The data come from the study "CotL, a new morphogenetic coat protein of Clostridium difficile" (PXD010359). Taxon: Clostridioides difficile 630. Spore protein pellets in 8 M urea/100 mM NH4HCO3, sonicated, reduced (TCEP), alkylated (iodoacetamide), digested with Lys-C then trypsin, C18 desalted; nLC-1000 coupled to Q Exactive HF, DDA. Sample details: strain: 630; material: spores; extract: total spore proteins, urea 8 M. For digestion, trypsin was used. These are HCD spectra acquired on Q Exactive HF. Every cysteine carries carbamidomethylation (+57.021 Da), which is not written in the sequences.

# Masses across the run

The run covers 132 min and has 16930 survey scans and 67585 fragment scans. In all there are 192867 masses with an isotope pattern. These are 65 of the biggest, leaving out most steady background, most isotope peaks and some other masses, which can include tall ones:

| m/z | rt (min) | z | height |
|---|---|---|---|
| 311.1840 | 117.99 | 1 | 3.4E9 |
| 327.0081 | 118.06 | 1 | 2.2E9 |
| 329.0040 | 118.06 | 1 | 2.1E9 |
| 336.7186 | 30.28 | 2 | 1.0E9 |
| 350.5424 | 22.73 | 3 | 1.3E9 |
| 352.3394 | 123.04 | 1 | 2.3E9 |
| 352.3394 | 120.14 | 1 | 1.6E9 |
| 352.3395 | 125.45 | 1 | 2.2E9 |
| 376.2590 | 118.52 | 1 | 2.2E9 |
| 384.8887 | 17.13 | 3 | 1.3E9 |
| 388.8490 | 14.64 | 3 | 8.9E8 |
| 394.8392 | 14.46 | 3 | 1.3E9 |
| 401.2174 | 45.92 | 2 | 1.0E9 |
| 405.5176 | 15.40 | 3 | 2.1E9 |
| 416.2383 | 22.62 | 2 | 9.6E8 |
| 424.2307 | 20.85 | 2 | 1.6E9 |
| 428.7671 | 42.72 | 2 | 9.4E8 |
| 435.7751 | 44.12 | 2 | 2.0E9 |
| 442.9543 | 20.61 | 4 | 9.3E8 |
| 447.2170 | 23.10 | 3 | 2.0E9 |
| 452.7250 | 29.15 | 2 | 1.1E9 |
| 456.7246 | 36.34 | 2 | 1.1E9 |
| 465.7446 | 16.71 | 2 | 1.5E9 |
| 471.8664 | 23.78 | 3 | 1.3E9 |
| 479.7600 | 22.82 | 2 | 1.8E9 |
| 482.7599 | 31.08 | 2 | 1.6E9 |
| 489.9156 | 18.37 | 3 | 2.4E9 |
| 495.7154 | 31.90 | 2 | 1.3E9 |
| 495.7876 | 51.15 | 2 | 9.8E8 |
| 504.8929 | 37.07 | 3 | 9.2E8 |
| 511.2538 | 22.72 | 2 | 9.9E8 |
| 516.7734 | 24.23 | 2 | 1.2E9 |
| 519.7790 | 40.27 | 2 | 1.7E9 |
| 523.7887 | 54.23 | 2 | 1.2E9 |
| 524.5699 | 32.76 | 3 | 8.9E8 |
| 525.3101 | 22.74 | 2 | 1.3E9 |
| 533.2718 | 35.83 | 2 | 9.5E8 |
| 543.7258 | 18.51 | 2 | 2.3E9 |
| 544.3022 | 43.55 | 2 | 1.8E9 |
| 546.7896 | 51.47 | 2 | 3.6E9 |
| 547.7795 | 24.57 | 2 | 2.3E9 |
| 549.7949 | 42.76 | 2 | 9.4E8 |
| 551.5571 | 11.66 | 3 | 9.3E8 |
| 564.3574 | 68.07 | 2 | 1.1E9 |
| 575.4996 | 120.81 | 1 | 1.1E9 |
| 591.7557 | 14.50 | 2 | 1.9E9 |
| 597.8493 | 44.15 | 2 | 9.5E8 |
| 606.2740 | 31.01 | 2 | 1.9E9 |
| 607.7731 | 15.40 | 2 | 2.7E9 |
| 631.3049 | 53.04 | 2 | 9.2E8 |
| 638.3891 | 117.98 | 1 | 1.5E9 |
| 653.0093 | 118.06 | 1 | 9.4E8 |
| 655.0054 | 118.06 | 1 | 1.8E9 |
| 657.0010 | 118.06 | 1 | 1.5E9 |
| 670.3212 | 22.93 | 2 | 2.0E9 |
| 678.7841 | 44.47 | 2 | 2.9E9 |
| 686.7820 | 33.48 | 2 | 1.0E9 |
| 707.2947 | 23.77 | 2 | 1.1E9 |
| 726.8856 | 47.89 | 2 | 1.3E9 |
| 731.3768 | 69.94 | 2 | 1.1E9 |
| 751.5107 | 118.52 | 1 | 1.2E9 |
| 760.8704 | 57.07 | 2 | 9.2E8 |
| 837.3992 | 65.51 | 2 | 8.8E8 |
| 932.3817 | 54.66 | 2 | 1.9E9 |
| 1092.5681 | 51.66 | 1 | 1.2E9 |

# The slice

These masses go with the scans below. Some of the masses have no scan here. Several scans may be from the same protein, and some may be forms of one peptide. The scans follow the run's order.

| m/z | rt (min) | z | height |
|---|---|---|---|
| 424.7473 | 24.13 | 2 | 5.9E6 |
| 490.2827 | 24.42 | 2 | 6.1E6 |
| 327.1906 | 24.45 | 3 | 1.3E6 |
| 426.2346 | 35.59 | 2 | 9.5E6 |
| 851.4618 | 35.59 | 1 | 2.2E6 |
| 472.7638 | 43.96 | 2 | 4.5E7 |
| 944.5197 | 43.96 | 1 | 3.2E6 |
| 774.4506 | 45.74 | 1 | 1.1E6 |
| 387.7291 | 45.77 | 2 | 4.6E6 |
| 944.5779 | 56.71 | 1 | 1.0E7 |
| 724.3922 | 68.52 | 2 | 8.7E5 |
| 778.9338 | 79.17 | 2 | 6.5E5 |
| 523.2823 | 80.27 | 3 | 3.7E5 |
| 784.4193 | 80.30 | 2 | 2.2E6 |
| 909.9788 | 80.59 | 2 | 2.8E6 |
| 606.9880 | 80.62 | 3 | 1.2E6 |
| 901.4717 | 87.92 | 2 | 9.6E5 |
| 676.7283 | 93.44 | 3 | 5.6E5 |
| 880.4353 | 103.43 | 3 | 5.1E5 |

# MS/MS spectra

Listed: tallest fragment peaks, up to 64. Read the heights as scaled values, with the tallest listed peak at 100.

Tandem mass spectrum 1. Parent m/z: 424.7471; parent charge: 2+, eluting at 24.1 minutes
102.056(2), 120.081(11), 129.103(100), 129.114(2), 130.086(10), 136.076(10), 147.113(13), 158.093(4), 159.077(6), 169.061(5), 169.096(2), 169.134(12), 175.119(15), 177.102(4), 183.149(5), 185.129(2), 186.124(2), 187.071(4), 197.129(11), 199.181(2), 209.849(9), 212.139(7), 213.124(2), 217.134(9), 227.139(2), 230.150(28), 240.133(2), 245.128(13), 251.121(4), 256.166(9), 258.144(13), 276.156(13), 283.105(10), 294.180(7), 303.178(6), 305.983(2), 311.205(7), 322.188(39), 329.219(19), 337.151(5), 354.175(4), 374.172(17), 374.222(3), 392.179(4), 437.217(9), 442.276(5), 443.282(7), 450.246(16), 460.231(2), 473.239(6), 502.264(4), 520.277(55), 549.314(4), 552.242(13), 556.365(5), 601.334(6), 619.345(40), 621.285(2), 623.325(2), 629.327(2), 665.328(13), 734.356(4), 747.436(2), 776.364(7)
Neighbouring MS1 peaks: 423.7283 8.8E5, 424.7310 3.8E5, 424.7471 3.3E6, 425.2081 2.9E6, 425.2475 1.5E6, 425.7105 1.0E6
Possible identities:
  TKVPFEK - secure, 99%
From: Preprotein translocase, yajc subunit (CD630_28010, Q183N6)
Fragment matches: 102.056 E immonium; 120.081 F immonium; 129.103 y1-H2O; 130.086 y1-NH3; 147.113 y1; 212.139 b2-H2O; 213.124 b2-NH3; 230.150 b2; 258.144 y2-H2O; 276.156 y2; 311.205 b3-H2O; 329.219 b3; 374.172 int PFE; 374.222 y6(2+); 473.239 int VPFE; 502.264 y4-H2O; 520.277 y4; 601.334 y5-H2O; 619.345 y5; 747.436 y6

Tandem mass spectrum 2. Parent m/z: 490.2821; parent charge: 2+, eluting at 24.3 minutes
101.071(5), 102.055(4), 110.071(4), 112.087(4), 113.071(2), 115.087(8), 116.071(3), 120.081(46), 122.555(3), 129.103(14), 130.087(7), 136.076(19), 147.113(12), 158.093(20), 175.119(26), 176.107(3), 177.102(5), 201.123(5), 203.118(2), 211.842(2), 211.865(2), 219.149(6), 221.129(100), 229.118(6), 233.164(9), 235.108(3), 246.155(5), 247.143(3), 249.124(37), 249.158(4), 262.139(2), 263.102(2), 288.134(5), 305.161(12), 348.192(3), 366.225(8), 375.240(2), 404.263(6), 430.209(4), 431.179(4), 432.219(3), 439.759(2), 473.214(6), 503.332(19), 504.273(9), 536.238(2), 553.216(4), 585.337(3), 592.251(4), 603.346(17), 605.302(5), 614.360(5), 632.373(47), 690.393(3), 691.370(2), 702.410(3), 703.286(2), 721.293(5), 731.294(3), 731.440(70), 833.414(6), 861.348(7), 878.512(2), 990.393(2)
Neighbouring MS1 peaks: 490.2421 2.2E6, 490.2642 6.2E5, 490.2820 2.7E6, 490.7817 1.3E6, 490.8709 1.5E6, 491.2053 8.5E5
Possible identities:
  TFVEVTRK - secure, 99%
From: Uncharacterized protein (CD630_16940, Q186Q1)
Fragment matches: 102.055 E immonium; 112.087 R-NH3 immonium; 120.081 F immonium; 129.103 y1-H2O; 130.087 y1-NH3; 147.113 y1; 201.123 int VT; 219.149 int FV-CO; 221.129 a2; 229.118 int VE; 247.143 int FV; 249.124 b2; 348.192 b3; 366.225 y6(2+); 404.263 y3; 439.759 y7(2+); 503.332 y4; 614.360 y5-H2O; 632.373 y5; 731.440 y6; 878.512 y7

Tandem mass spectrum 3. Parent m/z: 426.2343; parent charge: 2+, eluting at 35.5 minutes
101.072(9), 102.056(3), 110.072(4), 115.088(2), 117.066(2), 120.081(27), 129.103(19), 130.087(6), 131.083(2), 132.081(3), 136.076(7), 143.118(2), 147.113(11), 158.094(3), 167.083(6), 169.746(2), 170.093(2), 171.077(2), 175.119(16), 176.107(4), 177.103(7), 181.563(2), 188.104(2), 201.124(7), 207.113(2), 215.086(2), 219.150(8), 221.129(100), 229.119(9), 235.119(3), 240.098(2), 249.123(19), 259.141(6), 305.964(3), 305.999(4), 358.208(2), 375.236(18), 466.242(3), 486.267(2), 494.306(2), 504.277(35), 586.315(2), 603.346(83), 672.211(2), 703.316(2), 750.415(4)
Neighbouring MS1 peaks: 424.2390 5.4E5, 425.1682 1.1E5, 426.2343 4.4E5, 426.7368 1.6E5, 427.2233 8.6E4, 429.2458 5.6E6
Compared with scan 2, the neutral mass is about 128.10 Da lighter. Shared peaks include scan 2's b2. Moved by the same mass: scan 2's y4 to 375.236 (y3 here), y5 to 504.277 (y4 here), y6 to 603.346 (y5 here), y7 to 750.415 (y6 here).
Possible identities:
  TFVEVTR - secure, 99%
From: Uncharacterized protein (CD630_16940, Q186Q1)
Fragment matches: 102.056 E immonium; 120.081 F immonium; 158.094 y1-NH3; 175.119 y1; 201.124 int VT; 221.129 a2; 229.119 int VE; 249.123 b2; 259.141 y2-NH3; 358.208 y3-NH3; 375.236 y3; 486.267 y4-H2O; 504.277 y4; 586.315 y5-NH3; 603.346 y5; 750.415 y6

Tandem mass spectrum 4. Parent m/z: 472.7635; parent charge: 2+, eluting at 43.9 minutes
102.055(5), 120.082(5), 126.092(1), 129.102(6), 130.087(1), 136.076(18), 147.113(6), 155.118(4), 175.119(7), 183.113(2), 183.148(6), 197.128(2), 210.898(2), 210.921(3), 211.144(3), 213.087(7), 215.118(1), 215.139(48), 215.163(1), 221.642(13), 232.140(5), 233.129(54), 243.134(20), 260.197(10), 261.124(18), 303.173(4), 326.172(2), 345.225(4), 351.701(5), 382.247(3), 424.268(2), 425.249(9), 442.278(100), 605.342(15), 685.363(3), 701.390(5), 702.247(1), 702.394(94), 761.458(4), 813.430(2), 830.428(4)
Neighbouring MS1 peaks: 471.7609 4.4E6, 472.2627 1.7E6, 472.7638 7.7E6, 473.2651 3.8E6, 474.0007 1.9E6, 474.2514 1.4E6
Possible identities:
  IEPYPIGR - secure, 99%
From: Uncharacterized protein (CD630_16940, Q186Q1)
Fragment matches: 102.055 E immonium; 136.076 Y immonium; 175.119 y1; 183.148 int PI-CO; 211.144 int PI; 215.139 a2; 221.642 y4(2+); 232.140 y2; 233.129 int PY-CO; 243.134 b2; 261.124 int PY; 303.173 y5(2+); 345.225 y3; 351.701 y6(2+); 424.268 y4-H2O; 425.249 y4-NH3; 442.278 y4; 605.342 y5; 685.363 y6-NH3; 702.394 y6; 813.430 y7-H2O

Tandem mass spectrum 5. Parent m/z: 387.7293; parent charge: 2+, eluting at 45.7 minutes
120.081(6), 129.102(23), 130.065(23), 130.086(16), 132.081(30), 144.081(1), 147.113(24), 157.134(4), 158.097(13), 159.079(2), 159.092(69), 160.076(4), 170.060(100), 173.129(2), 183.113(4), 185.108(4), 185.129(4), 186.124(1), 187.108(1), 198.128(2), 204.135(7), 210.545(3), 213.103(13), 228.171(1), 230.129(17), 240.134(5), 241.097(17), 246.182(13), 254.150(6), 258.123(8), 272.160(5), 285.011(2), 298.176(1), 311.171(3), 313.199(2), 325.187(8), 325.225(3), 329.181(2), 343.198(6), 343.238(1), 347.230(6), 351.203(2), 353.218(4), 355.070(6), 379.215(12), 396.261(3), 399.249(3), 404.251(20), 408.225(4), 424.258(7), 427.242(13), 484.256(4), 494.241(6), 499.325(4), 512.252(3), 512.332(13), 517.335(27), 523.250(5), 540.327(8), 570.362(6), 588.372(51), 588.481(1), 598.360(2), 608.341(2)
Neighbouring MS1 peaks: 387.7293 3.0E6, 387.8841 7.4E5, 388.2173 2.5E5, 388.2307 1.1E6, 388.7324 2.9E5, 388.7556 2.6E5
Possible identities:
  WAIGTVK - secure, 99%
From: Preprotein translocase, yajc subunit (CD630_28010, Q183N6)
Fragment matches: 129.102 y1-H2O; 130.086 y1-NH3; 147.113 y1; 157.134 int AI-CO; 159.092 W immonium; 185.129 int AI; 228.171 y2-H2O; 230.129 a2; 246.182 y2; 254.150 int IGT-H2O; 258.123 b2; 272.160 int IGT; 343.198 int AIGT; 347.230 y3; 379.215 precursor-NH3(2+); 404.251 y4; 499.325 y5-H2O; 517.335 y5; 570.362 y6-H2O; 588.372 y6

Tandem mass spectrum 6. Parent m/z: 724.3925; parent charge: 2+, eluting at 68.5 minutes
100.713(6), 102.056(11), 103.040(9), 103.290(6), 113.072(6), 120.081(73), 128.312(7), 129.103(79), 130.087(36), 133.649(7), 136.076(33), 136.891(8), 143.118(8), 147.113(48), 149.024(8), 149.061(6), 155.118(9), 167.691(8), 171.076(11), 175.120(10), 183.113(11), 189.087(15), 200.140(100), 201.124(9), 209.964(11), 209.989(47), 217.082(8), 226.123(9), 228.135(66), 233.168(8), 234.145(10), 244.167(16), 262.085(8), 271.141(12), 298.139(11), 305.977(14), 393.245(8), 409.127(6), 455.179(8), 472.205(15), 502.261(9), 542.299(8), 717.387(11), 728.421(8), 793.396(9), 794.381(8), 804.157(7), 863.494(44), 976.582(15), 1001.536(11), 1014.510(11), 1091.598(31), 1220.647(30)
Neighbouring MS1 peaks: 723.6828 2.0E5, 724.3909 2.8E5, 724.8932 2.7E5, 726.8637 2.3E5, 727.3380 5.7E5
Possible identities:
  NLEDIGGIDKFVK - probable, 95%
From: Ferredoxin (CD630_15250, Q18C44)
Fragment matches: 102.056 E immonium; 120.081 F immonium; 129.103 y1-H2O; 130.087 y1-NH3; 147.113 y1; 200.140 a2; 228.135 b2; 393.245 y3; 455.179 b4-NH3; 472.205 b4; 863.494 y8; 976.582 y9; 1091.598 y10; 1220.647 y11

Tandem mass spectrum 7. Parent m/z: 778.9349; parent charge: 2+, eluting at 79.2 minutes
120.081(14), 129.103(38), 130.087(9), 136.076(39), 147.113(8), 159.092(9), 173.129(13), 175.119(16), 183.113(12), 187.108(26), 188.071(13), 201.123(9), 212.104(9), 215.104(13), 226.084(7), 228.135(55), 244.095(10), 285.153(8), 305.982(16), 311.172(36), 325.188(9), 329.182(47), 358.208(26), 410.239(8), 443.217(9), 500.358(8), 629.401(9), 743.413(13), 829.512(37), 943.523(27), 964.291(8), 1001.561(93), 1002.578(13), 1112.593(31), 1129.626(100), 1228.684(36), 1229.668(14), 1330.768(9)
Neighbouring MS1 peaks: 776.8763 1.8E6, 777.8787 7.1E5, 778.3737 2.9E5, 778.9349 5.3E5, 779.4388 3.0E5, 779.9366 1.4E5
Possible identities:
  INTVQGDSIEVLLR - secure, 99%
From: Uncharacterized protein (CD630_16940, Q186Q1)
Fragment matches: 173.129 int TV-CO; 175.119 y1; 183.113 int TV-H2O; 201.123 int TV; 228.135 b2; 311.172 b3-H2O; 329.182 b3; 410.239 b4-H2O; 500.358 y4; 629.401 y5; 829.512 y7; 1001.561 y9; 1112.593 y10-NH3; 1129.626 y10; 1228.684 y11

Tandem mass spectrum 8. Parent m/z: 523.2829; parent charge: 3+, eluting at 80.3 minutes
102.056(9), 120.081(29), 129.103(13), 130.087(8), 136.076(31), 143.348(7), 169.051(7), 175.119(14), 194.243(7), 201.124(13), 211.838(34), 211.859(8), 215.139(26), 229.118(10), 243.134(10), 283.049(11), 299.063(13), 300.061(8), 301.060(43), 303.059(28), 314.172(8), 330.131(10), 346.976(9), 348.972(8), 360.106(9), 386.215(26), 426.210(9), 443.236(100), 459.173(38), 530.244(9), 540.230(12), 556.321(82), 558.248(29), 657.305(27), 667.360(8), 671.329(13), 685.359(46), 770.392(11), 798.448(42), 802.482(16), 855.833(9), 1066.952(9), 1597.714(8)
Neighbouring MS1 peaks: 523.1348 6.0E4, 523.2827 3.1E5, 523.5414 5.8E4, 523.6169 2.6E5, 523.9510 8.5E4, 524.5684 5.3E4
Possible identities:
  VEDDVVILELGPNR - secure, 99%
From: Preprotein translocase, yajc subunit (CD630_28010, Q183N6)
Fragment matches: 102.056 E immonium; 175.119 y1; 201.124 a2; 215.139 int LE-CO; 229.118 b2; 243.134 int LE; 314.172 int DVV; 330.131 int DDV; 360.106 int EDD; 386.215 y3; 426.210 y4-NH3; 443.236 y4; 459.173 b4; 540.230 b5-H2O; 556.321 y5; 657.305 b6; 667.360 y6-H2O; 685.359 y6; 770.392 b7; 798.448 y7

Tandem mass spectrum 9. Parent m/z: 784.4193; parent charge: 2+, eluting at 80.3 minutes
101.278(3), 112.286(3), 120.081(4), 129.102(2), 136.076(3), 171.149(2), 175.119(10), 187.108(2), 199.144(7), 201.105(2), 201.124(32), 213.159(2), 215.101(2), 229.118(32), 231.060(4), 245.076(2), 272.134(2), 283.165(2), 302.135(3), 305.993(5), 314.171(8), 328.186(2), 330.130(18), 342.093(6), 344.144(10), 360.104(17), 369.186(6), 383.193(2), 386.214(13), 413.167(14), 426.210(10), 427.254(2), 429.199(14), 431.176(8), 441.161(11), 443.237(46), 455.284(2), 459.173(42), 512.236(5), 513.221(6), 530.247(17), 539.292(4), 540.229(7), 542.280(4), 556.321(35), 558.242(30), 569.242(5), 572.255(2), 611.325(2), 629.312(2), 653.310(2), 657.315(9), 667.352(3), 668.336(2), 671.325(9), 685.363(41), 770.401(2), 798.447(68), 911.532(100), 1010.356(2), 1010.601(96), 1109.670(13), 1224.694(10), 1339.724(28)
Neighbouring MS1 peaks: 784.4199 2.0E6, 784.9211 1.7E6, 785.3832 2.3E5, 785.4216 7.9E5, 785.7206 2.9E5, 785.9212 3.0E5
Same neutral mass as scan 8, at another charge and at about the same time. The peaks in common include that scan's b6, b7, y1, y3, y4, y5, y6 and y7.
Possible identities:
  VEDDVVILELGPNR - secure, 99%
From: Preprotein translocase, yajc subunit (CD630_28010, Q183N6)
Fragment matches: 171.149 int VV-CO; 175.119 y1; 187.108 int DV-CO; 199.144 int VV; 201.124 a2; 213.159 int VI; 215.101 int DV; 229.118 b2; 231.060 int DD; 245.076 int ED; 272.134 y2-NH3; 314.171 int DVV; 330.130 int DDV; 342.093 int EDD-H2O; 344.144 b3; 360.104 int EDD; 369.186 y3-NH3; 386.214 y3; 426.210 y4-NH3; 427.254 int DVVI; 429.199 int DDVV; 431.176 a4; 441.161 b4-H2O; 443.237 y4; 455.284 int VILE; 459.173 b4; 530.247 a5; 539.292 y5-NH3; 540.229 b5-H2O; 556.321 y5; 558.242 b5; 629.312 a6; 657.315 b6; 667.352 y6-H2O; 668.336 y6-NH3; 685.363 y6; 770.401 b7; 798.447 y7; 911.532 y8; 1010.601 y9; 1109.670 y10; 1224.694 y11; 1339.724 y12

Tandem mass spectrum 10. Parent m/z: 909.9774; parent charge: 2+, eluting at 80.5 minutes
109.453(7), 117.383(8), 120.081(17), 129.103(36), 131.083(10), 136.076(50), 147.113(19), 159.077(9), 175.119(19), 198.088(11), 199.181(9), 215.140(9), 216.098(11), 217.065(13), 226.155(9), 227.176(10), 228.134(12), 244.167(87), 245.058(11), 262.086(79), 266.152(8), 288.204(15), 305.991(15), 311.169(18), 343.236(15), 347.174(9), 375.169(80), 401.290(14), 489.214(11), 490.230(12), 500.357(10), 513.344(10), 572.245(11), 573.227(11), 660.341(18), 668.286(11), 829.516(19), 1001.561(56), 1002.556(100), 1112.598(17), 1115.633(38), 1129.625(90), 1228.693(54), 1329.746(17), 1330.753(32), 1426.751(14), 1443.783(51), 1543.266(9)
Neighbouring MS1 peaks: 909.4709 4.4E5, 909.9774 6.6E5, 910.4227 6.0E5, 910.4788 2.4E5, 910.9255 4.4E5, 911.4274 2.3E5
Possible identities:
  M(ox)NINTVQGDSIEVLLR picked at isotope +1 - secure, 99%
From: Uncharacterized protein (CD630_16940, Q186Q1)
Fragment matches: 175.119 y1; 198.088 b2-CH4SO; 199.181 int LL-CO; 216.098 int NT; 227.176 int LL; 228.134 int NI; 245.058 b2-NH3; 262.086 b2; 288.204 y2; 347.174 a3; 375.169 b3; 401.290 y3; 489.214 b4; 500.357 y4; 572.245 b5-H2O; 829.516 y7; 1001.561 y9; 1002.556 y9 M+1; 1112.598 y10-NH3; 1129.625 y10; 1228.693 y11; 1329.746 y12; 1330.753 y12 M+1; 1426.751 y13-NH3; 1443.783 y13

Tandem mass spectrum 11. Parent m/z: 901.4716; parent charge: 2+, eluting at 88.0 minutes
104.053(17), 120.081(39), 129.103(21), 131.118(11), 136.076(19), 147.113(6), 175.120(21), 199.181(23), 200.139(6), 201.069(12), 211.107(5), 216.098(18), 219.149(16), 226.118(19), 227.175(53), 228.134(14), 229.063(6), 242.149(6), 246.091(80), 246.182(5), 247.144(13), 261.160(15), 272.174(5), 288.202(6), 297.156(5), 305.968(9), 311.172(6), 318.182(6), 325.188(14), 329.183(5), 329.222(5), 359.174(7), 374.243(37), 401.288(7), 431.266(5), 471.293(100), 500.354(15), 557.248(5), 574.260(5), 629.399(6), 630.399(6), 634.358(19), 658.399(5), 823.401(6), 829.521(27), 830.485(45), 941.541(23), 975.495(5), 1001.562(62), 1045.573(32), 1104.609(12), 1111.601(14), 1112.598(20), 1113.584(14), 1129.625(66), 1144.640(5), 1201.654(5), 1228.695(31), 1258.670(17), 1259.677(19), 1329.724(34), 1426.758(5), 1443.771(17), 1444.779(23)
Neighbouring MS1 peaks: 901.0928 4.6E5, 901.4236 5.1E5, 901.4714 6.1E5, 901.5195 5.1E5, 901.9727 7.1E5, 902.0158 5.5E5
Against scan 7, this peptide measures about 245.07 Da heavier. The peaks in common include scan 7's y1, y4, y5, y7, y9, y10 and y11. Moved by the same mass: that scan's b3 to 574.260 (b5 here).
Possible identities:
  MNINTVQGDSIEVLLR - probable, 90%
From: Uncharacterized protein (CD630_16940, Q186Q1)
Fragment matches: 104.053 M immonium; 175.120 y1; 229.063 b2-NH3; 246.091 b2; 288.202 y2; 311.172 int INT-H2O; 329.183 int INT; 359.174 b3; 401.288 y3; 500.354 y4; 557.248 b5-NH3; 574.260 b5; 629.399 y5; 829.521 y7; 1001.562 y9; 1111.601 y10-H2O; 1112.598 y10-NH3; 1129.625 y10; 1228.695 y11; 1329.724 y12; 1426.758 y13-NH3; 1443.771 y13; 1444.779 y13 M+1

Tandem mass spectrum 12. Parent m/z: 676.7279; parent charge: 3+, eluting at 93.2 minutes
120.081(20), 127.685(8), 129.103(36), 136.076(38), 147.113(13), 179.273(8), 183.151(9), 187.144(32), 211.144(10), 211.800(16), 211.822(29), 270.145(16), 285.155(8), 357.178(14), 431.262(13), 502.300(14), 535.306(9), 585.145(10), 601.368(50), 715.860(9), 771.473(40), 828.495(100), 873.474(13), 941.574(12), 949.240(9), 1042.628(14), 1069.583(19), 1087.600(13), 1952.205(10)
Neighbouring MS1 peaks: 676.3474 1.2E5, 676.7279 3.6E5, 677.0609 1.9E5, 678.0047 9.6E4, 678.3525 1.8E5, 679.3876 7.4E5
Possible identities:
  SSLSVGDKVITIGGIVANVAK - probable, 90%
From: Preprotein translocase, yajc subunit (CD630_28010, Q183N6)
Fragment matches: 129.103 y1-H2O; 147.113 y1; 270.145 b3-H2O; 285.155 int VAN; 357.178 b4-H2O; 431.262 y4; 502.300 y5; 601.368 y6; 771.473 y8; 828.495 y9; 873.474 b9; 941.574 y10; 1042.628 y11; 1069.583 b11-H2O; 1087.600 b11

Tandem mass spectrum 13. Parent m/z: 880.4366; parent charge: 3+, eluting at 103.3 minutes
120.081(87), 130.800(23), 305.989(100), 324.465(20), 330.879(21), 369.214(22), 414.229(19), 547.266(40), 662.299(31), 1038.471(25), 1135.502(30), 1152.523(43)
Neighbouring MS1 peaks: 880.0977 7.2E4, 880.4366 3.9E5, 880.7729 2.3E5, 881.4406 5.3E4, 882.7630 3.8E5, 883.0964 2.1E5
Possible identities:
  VNSIIDNVEELFLNYNVDGDDLK picked at isotope +1 - uncertain, 60%
From: Uncharacterized protein (CD630_16940, Q186Q1), if the peptide is right
Fragment matches: 120.081 F immonium; 414.229 b4; 547.266 y5; 662.299 y6; 1038.471 y9; 1135.502 y10-NH3; 1152.523 y10

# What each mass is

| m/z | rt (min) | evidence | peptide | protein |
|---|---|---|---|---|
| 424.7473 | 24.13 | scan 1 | TKVPFEK | Preprotein translocase, yajc subunit (Q183N6) |
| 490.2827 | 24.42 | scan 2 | TFVEVTRK | Uncharacterized protein (Q186Q1) |
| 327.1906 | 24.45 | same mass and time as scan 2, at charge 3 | TFVEVTRK | Uncharacterized protein (Q186Q1) |
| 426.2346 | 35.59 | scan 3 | TFVEVTR | Uncharacterized protein (Q186Q1) |
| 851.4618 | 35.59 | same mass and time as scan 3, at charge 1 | TFVEVTR | Uncharacterized protein (Q186Q1) |
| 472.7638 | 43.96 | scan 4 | IEPYPIGR | Uncharacterized protein (Q186Q1) |
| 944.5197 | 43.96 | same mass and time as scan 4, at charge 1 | IEPYPIGR | Uncharacterized protein (Q186Q1) |
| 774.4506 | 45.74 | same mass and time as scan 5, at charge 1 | WAIGTVK | Preprotein translocase, yajc subunit (Q183N6) |
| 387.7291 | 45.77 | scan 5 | WAIGTVK | Preprotein translocase, yajc subunit (Q183N6) |
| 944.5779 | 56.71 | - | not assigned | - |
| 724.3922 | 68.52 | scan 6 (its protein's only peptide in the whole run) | NLEDIGGIDKFVK | Ferredoxin (Q18C44) (rests on one peptide) |
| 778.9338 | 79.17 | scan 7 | INTVQGDSIEVLLR | Uncharacterized protein (Q186Q1) |
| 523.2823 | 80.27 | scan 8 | VEDDVVILELGPNR | Preprotein translocase, yajc subunit (Q183N6) |
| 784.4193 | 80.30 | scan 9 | VEDDVVILELGPNR | Preprotein translocase, yajc subunit (Q183N6) |
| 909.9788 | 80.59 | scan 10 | M(ox)NINTVQGDSIEVLLR picked at isotope +1 | Uncharacterized protein (Q186Q1) |
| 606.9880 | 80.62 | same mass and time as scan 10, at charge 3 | M(ox)NINTVQGDSIEVLLR picked at isotope +1 | Uncharacterized protein (Q186Q1) |
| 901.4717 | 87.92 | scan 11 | MNINTVQGDSIEVLLR | Uncharacterized protein (Q186Q1) |
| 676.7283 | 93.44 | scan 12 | SSLSVGDKVITIGGIVANVAK | Preprotein translocase, yajc subunit (Q183N6) |
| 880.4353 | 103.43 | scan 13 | VNSIIDNVEELFLNYNVDGDDLK picked at isotope +1 (uncertain) | Uncharacterized protein (Q186Q1), if the peptide is right |

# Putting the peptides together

- Scans 1, 5, 8, 9 and 12: 4 peptides of Preprotein translocase, yajc subunit (CD630_28010, Q183N6). These scans cover residues 40-88 of its 97 residues.
- Scans 2, 3, 4, 7, 10 and 11: 5 peptides of Uncharacterized protein (CD630_16940, Q186Q1). These scans cover residues 1-16, 60-67 and 98-105 of its 151 residues. Scan 13 may belong here too.